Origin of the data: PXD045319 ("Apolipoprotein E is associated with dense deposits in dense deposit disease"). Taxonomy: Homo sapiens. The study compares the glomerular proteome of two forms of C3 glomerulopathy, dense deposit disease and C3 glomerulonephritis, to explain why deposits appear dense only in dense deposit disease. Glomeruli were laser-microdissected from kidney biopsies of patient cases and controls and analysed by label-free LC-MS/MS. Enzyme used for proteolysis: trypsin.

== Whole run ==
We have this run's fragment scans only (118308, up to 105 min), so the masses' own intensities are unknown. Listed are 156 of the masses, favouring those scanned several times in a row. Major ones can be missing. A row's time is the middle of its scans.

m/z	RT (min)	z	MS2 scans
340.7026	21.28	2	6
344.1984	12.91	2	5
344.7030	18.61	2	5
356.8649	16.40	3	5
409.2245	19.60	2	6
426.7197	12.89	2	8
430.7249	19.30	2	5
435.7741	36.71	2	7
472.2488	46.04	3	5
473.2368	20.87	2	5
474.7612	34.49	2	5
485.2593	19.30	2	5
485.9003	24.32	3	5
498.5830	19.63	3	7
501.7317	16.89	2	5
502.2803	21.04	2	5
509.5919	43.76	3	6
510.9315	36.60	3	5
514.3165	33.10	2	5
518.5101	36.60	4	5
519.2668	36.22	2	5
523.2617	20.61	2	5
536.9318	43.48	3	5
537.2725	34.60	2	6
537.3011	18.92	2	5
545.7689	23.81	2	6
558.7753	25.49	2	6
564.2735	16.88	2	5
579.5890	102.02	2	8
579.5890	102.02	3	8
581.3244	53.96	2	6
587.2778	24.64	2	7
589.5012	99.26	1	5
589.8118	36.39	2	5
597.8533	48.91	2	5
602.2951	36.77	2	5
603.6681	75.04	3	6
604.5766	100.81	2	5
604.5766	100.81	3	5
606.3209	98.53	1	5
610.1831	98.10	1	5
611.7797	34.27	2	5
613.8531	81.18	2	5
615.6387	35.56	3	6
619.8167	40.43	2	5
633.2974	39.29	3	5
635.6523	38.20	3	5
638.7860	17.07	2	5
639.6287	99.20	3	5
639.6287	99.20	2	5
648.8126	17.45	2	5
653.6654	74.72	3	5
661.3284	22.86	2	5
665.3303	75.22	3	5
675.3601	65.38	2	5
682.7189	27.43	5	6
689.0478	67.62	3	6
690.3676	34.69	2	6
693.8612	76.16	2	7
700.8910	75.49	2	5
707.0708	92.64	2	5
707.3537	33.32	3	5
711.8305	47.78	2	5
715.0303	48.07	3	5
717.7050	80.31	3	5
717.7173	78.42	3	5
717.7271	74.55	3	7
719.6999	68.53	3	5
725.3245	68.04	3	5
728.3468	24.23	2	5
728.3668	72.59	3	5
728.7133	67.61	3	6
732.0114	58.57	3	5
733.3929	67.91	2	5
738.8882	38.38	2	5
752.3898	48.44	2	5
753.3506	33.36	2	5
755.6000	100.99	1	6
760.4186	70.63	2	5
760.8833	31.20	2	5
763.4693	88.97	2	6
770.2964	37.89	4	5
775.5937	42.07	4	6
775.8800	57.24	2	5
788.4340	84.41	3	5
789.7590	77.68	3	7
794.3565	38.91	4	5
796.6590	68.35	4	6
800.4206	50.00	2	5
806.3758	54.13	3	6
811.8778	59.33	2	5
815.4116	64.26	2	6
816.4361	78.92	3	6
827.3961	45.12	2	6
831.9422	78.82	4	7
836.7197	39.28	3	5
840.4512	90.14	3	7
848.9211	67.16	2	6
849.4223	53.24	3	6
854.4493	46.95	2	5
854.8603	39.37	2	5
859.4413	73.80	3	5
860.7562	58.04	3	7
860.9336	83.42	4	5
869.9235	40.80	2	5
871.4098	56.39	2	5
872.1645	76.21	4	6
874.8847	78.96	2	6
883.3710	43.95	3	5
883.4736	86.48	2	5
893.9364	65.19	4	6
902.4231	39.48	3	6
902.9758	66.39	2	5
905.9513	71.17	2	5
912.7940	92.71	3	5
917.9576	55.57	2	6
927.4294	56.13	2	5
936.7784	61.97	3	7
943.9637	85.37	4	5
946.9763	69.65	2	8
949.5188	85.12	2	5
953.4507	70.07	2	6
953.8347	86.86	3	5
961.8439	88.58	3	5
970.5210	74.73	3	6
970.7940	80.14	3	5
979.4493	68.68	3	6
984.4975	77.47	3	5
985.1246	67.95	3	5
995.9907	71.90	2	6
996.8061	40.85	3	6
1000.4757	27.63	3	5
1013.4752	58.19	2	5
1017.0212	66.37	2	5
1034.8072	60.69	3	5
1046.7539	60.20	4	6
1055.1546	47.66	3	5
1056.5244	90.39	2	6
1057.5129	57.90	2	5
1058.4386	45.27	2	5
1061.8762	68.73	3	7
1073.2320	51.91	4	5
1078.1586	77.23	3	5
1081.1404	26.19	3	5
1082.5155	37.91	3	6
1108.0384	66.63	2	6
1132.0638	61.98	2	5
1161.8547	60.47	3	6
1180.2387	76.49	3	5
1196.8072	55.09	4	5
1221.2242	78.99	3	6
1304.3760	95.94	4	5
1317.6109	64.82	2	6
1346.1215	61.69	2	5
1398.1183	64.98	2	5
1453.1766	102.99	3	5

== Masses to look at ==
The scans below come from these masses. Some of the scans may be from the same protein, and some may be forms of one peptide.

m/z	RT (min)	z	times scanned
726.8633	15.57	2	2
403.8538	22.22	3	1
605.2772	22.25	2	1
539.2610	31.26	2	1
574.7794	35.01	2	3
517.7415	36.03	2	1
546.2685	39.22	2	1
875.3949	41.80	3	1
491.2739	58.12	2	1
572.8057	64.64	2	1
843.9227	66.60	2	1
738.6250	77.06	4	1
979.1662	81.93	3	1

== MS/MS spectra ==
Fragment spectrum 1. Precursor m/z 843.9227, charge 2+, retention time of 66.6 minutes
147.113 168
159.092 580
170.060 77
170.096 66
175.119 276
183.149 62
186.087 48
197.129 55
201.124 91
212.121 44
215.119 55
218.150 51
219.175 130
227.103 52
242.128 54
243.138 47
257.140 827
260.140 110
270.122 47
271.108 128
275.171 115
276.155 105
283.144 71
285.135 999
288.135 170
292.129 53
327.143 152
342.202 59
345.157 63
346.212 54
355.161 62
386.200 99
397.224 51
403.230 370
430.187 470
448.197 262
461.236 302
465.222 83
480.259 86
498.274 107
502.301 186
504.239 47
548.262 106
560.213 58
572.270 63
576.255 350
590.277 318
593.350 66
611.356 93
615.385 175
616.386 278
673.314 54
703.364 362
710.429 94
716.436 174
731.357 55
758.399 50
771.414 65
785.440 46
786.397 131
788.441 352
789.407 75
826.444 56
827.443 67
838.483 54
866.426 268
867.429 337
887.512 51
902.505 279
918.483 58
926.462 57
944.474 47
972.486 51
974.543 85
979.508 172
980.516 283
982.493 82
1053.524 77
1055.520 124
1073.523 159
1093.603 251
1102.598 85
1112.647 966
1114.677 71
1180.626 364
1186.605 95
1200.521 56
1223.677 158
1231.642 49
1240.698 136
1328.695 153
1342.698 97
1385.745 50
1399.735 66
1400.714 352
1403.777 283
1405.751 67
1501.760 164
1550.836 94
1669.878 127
Fragment assignments:
ion	m/z
W immonium	159.09
y6	703.36
y5	590.28
y4	461.24
y7	866.43
y8	979.51
b2	288.14
y1	147.11
b3-H2O	327.14
a2	260.14
y2	276.16
y3-H2O	386.20
y11	1342.70
y12	1399.74
b3	345.16
y5-H2O	572.27
b2-H2O	270.12
Proposed peptide: WTGYSLLYLEGQEK [near certain, 99%]

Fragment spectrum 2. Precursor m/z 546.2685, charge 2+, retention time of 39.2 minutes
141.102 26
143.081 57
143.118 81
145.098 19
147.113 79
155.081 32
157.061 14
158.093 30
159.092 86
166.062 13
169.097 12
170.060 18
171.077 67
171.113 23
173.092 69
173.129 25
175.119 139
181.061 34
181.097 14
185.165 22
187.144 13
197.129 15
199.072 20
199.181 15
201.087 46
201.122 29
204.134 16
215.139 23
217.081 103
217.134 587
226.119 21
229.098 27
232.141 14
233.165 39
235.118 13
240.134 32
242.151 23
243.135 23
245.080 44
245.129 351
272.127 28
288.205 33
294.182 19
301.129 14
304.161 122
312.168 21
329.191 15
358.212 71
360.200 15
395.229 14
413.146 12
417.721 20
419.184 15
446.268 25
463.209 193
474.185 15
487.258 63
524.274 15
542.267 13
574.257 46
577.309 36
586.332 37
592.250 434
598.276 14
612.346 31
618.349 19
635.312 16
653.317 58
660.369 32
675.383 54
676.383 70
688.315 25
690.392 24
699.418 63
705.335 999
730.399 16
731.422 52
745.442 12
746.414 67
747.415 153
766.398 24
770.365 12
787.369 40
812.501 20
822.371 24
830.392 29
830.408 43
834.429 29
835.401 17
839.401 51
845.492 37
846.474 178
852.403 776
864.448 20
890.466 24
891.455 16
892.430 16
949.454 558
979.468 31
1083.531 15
Fragment assignments:
ion	m/z
y6	705.34
y7	852.40
internal PF-CO	217.13
y8	949.45
y5	592.25
internal PF	245.13
y4	463.21
y1	175.12
internal PFL	358.21
internal PFLE	487.26
b2	143.08
b3	240.13
y1-NH3	158.09
internal AP-CO	141.10
y6-NH3	688.32
internal LE	243.14
internal LE-CO	215.14
y3	360.20
y2	232.14
internal AP	169.10
Proposed peptide: AAPFLECQGR [near certain, 99%]

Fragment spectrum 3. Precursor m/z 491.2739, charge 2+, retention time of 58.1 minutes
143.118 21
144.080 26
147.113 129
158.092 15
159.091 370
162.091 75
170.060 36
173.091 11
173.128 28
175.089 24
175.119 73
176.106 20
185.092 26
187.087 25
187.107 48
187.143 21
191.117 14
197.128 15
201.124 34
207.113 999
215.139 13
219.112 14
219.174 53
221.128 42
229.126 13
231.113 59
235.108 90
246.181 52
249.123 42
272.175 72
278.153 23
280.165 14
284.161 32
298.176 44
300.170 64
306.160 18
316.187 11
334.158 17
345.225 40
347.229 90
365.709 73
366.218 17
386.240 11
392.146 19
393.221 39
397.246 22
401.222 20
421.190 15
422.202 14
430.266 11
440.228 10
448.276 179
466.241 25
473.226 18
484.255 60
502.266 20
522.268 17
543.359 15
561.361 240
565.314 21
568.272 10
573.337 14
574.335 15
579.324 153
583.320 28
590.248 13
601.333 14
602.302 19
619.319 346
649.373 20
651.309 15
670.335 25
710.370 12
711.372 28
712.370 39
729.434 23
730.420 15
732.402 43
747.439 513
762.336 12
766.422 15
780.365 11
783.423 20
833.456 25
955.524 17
Fragment assignments:
ion	m/z
a2	207.11
y6	747.44
W immonium	159.09
y5	561.36
y4	448.28
y1	147.11
y3	347.23
b2	235.11
y6-NH3++	365.71
y5-H2O++	272.18
internal WL	300.17
y2	246.18
internal LTT-H2O	298.18
internal TV	201.12
internal TV-CO	173.13
y6-H2O	729.43
internal LT-CO	187.14
internal WLTT	502.27
internal LT-H2O	197.13
y6-NH3	730.42
b3	421.19
internal LT	215.14
internal LTT	316.19
y4-H2O	430.27
Proposed peptide: SFWLTTVK [near certain, 99%]

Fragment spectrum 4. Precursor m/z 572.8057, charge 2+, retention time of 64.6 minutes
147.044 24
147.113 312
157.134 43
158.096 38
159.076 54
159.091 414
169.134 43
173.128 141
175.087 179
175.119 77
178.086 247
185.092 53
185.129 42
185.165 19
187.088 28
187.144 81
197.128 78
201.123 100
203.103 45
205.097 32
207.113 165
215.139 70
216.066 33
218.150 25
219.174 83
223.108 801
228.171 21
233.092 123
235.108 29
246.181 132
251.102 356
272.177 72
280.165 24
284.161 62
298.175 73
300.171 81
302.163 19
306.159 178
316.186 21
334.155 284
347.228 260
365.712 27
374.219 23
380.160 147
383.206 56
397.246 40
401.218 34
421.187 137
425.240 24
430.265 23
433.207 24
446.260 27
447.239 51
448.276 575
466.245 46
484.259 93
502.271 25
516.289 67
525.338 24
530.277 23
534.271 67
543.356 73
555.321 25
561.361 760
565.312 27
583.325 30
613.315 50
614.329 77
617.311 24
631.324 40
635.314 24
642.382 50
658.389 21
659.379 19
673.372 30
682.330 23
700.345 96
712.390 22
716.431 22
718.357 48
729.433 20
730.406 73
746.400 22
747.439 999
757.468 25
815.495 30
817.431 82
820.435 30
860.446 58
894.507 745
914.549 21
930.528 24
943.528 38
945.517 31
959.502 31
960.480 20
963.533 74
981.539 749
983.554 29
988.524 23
Against scan 3, this peptide measures about 163.06 Da heavier. Recurring here: that scan's y1, y2, y3, y4, y5 and y6.
Fragment assignments:
ion	m/z
y6	747.44
a2	223.11
y5	561.36
y8	981.54
y7	894.51
y4	448.28
W immonium	159.09
b2	251.10
y1	147.11
internal FW	334.16
y3	347.23
internal FW-CO	306.16
internal SF-CO	207.11
b3-H2O	380.16
internal TV-CO	173.13
internal SFW	421.19
y2	246.18
b2-H2O	233.09
internal TV	201.12
internal WL	300.17
internal LT-CO	187.14
internal LT-H2O	197.13
y8-H2O	963.53
internal LTT-H2O	298.18
y6-NH3	730.41
y5-H2O++	272.18
internal LT	215.14
internal SFWL	534.27
internal WLT-H2O	383.21
internal TT-H2O	185.09
internal FWL	447.24
internal TT	203.10
internal WLT	401.22
internal SF	235.11
y6-NH3++	365.71
y4-H2O	430.27
y6++	374.22
y2-H2O	228.17
internal LTT	316.19
y6-H2O	729.43
Proposed peptide: YSFWLTTVK [near certain, 99%]

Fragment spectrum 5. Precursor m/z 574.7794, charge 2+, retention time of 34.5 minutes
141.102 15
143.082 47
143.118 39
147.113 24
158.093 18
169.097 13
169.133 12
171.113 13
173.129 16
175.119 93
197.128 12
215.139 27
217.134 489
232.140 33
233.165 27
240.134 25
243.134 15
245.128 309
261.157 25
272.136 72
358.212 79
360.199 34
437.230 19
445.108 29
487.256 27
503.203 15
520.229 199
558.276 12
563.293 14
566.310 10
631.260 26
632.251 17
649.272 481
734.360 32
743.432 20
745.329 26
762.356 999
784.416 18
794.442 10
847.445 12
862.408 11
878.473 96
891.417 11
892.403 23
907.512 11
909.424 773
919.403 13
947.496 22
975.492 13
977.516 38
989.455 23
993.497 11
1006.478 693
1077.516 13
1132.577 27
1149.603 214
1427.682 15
Against scan 2, this peptide measures about 57.02 Da heavier. Shared peaks include that scan's b2, b3, y1, y2 and y3. Moved by the same mass: scan 2's y4 to 520.23, y5 to 649.27, y6 to 762.36, y7 to 909.42, y8 to 1006.48.
Fragment assignments:
ion	m/z
y6	762.36
y7	909.42
y8	1006.48
internal PF-CO	217.13
y5	649.27
internal PF	245.13
y4	520.23
y1	175.12
internal PFL	358.21
b2	143.08
y3	360.20
y2	232.14
internal LE-CO	215.14
internal PFLE	487.26
y5-H2O	631.26
y6-NH3	745.33
b3	240.13
y7-NH3	892.40
y8-NH3	989.46
y1-NH3	158.09
y5-NH3	632.25
internal AP-CO	141.10
internal LE	243.13
y4-NH3	503.20
internal AP	169.10
y9	1077.52
y7-H2O	891.42
Proposed peptide: AAPFLEC[Carbamidomethyl]QGR [near certain, 99%]

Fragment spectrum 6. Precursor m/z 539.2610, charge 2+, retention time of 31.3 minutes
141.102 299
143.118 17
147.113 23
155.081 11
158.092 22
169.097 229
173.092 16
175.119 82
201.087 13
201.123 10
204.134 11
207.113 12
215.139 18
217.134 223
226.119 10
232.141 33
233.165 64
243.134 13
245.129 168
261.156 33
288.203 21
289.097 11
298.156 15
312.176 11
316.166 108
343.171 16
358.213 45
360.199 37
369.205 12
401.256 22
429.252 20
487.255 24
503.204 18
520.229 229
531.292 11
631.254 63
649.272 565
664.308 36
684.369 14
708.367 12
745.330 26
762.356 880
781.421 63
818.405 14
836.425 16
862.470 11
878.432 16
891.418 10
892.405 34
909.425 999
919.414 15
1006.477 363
Relative to scan 2, the neutral mass is about 14.02 Da lighter. The peaks in common include that scan's y1, y2 and y3.
Fragment assignments:
ion	m/z
y7	909.43
y6	762.36
y5	649.27
y8	1006.48
a2	141.10
y4	520.23
b2	169.10
internal PF-CO	217.13
internal PF	245.13
b3	316.17
y1	175.12
internal PFL	358.21
y3	360.20
y7-NH3	892.41
y2	232.14
y6-NH3	745.33
internal PFLE	487.26
y1-NH3	158.09
a4	401.26
b4	429.25
internal LE-CO	215.14
y4-NH3	503.20
y3-NH3	343.17
b3-H2O	298.16
internal LE	243.13
internal C[Carbamidomethyl]Q	289.10
y7-H2O	891.42
Proposed peptide: APFLEC[Carbamidomethyl]QGR [near certain, 99%]

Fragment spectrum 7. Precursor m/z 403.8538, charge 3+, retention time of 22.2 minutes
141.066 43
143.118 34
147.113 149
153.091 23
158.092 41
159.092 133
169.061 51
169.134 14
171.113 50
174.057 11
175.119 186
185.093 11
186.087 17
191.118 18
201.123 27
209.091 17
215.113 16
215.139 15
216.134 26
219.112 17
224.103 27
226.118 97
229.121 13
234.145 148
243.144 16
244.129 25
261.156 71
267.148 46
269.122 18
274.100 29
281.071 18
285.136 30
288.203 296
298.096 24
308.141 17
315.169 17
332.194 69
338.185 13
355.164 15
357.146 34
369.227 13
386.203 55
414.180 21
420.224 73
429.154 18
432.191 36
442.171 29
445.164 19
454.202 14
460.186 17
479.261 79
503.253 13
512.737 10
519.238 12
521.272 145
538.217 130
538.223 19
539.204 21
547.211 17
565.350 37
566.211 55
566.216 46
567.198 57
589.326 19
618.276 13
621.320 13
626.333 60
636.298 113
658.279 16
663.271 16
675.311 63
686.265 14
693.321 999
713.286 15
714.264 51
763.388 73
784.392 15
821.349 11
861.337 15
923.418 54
Fragment assignments:
ion	m/z
y1	147.11
y4	479.26
y6	763.39
y2	261.16
y3	332.19
y5	626.33
b5-NH3	567.20
y7	923.42
b2-NH3	169.06
b6-NH3	714.26
b5-H2O	566.22
a2	158.09
b6-H2O++	357.15
y2-NH3	244.13
internal C[Carbamidomethyl]HF	445.16
b4-H2O	429.15
b3-H2O	269.12
y3-NH3	315.17
b2	186.09
y2-H2O	243.14
b6-H2O	713.29
b7-NH3	861.34
y8++	512.74
Proposed peptide: QGTC[Carbamidomethyl]HFFANK [near certain, 99%]
Further peaks fit a co-eluting peptide: IGDTWSK, charge 2, m/z 403.71; its peaks: b2 171.11, y2 234.15, y3 420.22, y4 521.27, y5 636.30, y6 693.32

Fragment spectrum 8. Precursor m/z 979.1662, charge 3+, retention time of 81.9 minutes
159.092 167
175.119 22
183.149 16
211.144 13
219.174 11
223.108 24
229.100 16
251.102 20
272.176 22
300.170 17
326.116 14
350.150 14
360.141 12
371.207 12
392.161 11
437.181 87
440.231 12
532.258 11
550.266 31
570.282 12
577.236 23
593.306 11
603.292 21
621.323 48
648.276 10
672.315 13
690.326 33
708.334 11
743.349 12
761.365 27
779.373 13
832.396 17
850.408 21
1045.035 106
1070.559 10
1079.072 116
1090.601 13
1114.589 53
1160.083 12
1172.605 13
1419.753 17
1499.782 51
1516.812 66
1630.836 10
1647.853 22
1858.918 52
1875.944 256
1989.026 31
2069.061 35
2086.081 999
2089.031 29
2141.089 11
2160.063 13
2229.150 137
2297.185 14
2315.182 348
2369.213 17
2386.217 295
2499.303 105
Fragment assignments:
ion	m/z
y18	2086.08
y22	2386.22
y16	1875.94
W immonium	159.09
y19++	1079.07
y23	2499.30
b3	437.18
y13	1516.81
y20++	1114.59
y16-NH3	1858.92
y13-NH3	1499.78
y18-NH3	2069.06
b6-H2O	690.33
b4	550.27
y17	1989.03
b7-H2O	761.37
a2	223.11
y1	175.12
internal WL-CO	272.18
y14	1647.85
b8	850.41
b5-H2O	603.29
b2	251.10
y12	1419.75
b8-H2O	832.40
internal WL	300.17
y22-NH3	2369.21
internal PL-CO	183.15
internal PM	229.10
internal YW	350.15
b7	779.37
internal PL	211.14
y9	1090.60
internal PLPMM	570.28
internal WLA	371.21
internal PMM	360.14
b6	708.33
b4-H2O	532.26
y19-NH3++	1070.56
y14-NH3	1630.84
Proposed peptide: SYWLASAAPLPMMPLSEEAIRPYVSR [near certain, 99%]

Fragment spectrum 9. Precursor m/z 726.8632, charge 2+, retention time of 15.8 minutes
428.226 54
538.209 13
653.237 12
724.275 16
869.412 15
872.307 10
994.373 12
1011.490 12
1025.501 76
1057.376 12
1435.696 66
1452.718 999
Fragment assignments:
ion	m/z
parent	1452.72
y11	1025.50
b4	428.23
y9	869.41
b11	1011.49
Proposed peptide: RGVDGVP[Oxidation]GSP[Oxidation]GPP[Oxidation]GR [long shot, 35%]

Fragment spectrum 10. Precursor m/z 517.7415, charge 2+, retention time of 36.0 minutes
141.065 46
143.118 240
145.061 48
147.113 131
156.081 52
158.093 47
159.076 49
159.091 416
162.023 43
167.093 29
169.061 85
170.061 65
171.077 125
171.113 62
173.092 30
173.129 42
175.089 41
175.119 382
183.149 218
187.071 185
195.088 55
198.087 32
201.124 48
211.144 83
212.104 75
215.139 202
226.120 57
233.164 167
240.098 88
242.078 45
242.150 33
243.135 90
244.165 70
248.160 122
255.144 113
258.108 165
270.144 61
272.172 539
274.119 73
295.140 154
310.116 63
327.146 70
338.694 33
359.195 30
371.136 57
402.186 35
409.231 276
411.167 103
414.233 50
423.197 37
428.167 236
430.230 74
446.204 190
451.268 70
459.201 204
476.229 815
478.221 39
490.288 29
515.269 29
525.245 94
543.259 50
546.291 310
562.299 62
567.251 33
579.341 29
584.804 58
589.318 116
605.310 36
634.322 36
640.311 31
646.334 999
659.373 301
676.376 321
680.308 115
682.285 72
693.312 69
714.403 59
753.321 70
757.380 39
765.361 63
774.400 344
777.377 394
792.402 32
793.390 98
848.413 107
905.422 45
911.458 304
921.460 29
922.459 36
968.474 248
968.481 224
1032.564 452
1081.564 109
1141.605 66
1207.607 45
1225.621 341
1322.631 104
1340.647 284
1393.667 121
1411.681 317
Fragment assignments:
ion	m/z
y6	646.33
y4	476.23
y7	777.38
y1	175.12
y4-NH3	459.20
b2	187.07
b3	258.11
y5	589.32
y8	848.41
b3-H2O	240.10
b2-H2O	169.06
b4-H2O	371.14
a2	159.08
y1-NH3	158.09
y9	905.42
Proposed peptide: EGAMGLP[Oxidation]GMR [very likely, 95%]

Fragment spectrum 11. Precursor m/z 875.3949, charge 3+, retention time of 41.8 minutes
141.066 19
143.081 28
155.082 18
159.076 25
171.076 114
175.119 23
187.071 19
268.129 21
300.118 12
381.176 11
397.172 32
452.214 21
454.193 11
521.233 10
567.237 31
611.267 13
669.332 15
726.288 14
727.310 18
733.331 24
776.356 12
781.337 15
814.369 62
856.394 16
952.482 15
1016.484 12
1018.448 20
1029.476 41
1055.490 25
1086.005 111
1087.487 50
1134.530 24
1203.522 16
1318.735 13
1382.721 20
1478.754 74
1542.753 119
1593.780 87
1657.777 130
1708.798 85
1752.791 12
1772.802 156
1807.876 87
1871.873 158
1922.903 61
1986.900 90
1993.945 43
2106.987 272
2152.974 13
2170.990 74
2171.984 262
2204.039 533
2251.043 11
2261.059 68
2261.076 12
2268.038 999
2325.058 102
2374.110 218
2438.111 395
Fragment assignments:
ion	m/z
y21	2268.04
y21-CH4SO	2204.04
y23	2438.11
y20-CH4SO	2106.99
y23-CH4SO	2374.11
y17	1871.87
y16	1772.80
y15	1657.78
y14	1542.75
internal P[Oxidation]G	171.08
y20++	1086.01
y22	2325.06
y18	1986.90
y17-CH4SO	1807.88
y15-CH4SO	1593.78
y16-CH4SO	1708.80
y20	2170.99
y14-CH4SO	1478.75
y22-CH4SO	2261.06
y18-CH4SO	1922.90
y19-CH4SO	1993.95
y19++	1029.48
internal EP[Oxidation]GP	397.17
b6	567.24
internal P[Oxidation]G-CO	143.08
a2	159.08
y7	733.33
y21++	1134.53
y1	175.12
internal P[Oxidation]GPP[Oxidation]A	452.21
internal P[Oxidation]GP	268.13
y13	1382.72
b2	187.07
internal GP	155.08
y10-CH4SO	952.48
y7-CH4SO	669.33
internal PP[Oxidation]ADVD	611.27
y20-H2O	2152.97
y10	1016.48
b3	300.12
internal P[Oxidation]GPP[Oxidation]	381.18
b5	454.19
Proposed peptide: GEP[Oxidation]GPP[Oxidation]ADVDDC[Carbamidomethyl]PRIP[Oxidation]GLP[Oxidation]GAP[Oxidation]GM[Oxidation]R [likely, 75%]

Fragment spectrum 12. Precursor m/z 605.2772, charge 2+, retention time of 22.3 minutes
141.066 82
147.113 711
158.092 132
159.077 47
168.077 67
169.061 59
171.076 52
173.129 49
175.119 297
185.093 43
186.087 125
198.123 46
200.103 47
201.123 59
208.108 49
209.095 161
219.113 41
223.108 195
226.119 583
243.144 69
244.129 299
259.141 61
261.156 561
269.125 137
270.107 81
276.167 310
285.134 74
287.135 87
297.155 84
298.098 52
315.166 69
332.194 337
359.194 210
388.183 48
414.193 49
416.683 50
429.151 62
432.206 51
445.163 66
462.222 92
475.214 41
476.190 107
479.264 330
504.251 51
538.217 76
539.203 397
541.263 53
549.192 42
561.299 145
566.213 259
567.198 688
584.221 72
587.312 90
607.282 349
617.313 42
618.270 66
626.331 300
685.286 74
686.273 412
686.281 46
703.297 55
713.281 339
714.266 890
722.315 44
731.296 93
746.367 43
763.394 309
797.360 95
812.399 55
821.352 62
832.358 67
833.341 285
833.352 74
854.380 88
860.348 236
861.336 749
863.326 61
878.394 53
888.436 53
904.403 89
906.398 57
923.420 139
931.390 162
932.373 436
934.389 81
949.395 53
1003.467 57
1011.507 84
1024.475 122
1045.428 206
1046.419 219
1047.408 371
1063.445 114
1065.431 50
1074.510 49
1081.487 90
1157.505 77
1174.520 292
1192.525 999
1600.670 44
The same neutral mass as scan 7, in a different charge state and at about the same time. Recurring here: scan 7's b2, y1, y2, y3, y4, y5, y6 and y7.
Fragment assignments:
ion	m/z
b6-NH3	714.27
b7-NH3	861.34
y1	147.11
b5-NH3	567.20
y2	261.16
b8-NH3	932.37
b6-H2O	713.28
y3	332.19
y4	479.26
y6	763.39
y5	626.33
y2-NH3	244.13
b5-H2O	566.21
b7-H2O	860.35
b9-NH3	1046.42
b9-H2O	1045.43
b8-H2O	931.39
y7	923.42
b3-H2O	269.13
a2	158.09
b2	186.09
y8	1024.48
b9	1063.45
b6	731.30
y7++	462.22
y9	1081.49
b3	287.14
internal GT-H2O	141.07
b3-NH3	270.11
internal HF	285.13
b5	584.22
y2-H2O	243.14
y3-NH3	315.17
b2-H2O	168.08
internal C[Carbamidomethyl]HF	445.16
b4-H2O	429.15
a3	259.14
b2-NH3	169.06
y7-NH3	906.40
a6	703.30
b8	949.40
internal C[Carbamidomethyl]H	298.10
internal HFF	432.21
internal GT	159.08
y6-NH3	746.37
internal FA	219.11
Proposed peptide: QGTC[Carbamidomethyl]HFFANK [near certain, 99%]

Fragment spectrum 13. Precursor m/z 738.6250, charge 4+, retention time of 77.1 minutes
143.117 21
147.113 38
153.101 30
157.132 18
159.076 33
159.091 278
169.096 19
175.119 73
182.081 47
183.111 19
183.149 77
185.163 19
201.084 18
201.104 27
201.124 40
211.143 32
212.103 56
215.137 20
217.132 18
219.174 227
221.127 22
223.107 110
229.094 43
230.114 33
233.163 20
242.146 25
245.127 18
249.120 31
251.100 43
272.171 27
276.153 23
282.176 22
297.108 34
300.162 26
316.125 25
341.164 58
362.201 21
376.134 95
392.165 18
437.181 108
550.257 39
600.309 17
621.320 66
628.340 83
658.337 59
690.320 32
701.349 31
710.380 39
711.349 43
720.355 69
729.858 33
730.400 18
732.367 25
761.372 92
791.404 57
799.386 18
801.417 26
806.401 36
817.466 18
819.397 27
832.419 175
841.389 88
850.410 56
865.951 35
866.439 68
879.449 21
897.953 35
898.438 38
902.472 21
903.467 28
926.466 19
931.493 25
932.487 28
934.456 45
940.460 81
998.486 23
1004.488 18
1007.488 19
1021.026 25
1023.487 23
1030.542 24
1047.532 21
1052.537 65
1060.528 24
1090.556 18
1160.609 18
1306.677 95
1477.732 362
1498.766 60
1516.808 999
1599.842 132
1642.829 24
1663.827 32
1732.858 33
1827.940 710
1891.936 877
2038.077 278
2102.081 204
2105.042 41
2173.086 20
Relative to scan 8, the neutral mass is about 15.99 Da heavier. The peaks in common include scan 8's b2, b3, b4, b8, y1 and y13. Shifted by that mass: that scan's y14 to 1663.83, y16 to 1891.94, y18 to 2102.08.
Fragment assignments:
ion	m/z
y13	1516.81
y16	1891.94
y16-CH4SO	1827.94
W immonium	159.09
y18-CH4SO	2038.08
y18	2102.08
y14++	832.42
y14-CH4SO	1599.84
a2	223.11
b3	437.18
internal PMM[Oxidation]	376.13
y11	1306.68
b7-H2O	761.37
internal PL-CO	183.15
y1	175.12
b8	850.41
internal ASA-H2O	212.10
b2	251.10
internal LS	201.12
y12++	710.38
b4	550.26
y15++	897.95
y15-CH4SO++	865.95
internal AS	159.08
internal ASA	230.11
b16	1732.86
y14	1663.83
internal PL	211.14
b6-H2O	690.32
y22+++	801.42
b10	1060.53
y19	2173.09
internal LS-H2O	183.11
internal AP	169.10
internal EA	201.08
y2-NH3	245.13
Proposed peptide: SYWLASAAPLPMM[Oxidation]PLSEEAIRPYVSR [near certain, 98%]

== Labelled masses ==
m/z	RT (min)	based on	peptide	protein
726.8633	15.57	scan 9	RGVDGVP[Oxidation]GSP[Oxidation]GPP[Oxidation]GR (only a guess)	COL4A4, if the peptide is right
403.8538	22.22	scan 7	QGTC[Carbamidomethyl]HFFANK	COL4A4
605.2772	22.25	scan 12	QGTC[Carbamidomethyl]HFFANK	COL4A4
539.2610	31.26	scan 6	APFLEC[Carbamidomethyl]QGR	COL4A4
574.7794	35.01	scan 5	AAPFLEC[Carbamidomethyl]QGR	COL4A4
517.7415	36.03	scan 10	EGAMGLP[Oxidation]GMR	COL4A4
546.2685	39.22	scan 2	AAPFLECQGR	COL4A4
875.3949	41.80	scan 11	GEP[Oxidation]GPP[Oxidation]ADVDDC[Carbamidomethyl]PRIP[Oxidation]GLP[Oxidation]GAP[Oxidation]GM[Oxidation]R (uncertain)	COL4A4, if the peptide is right
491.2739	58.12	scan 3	SFWLTTVK	COL4A4
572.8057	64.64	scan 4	YSFWLTTVK	COL4A4
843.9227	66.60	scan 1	WTGYSLLYLEGQEK	COL4A4
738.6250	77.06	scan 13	SYWLASAAPLPMM[Oxidation]PLSEEAIRPYVSR	COL4A4
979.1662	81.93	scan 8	SYWLASAAPLPMMPLSEEAIRPYVSR	COL4A4

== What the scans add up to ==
- Scans 1, 2, 3, 4, 5, 6, 7, 8, 10, 12 and 13: 8 peptides of Collagen alpha-4(IV) chain (COL4A4, P53420). These scans cover residues 1391-1400, 1488-1501, 1540-1565 and 1628-1656 of its 1690 residues. Scans 9 and 11 may belong here too.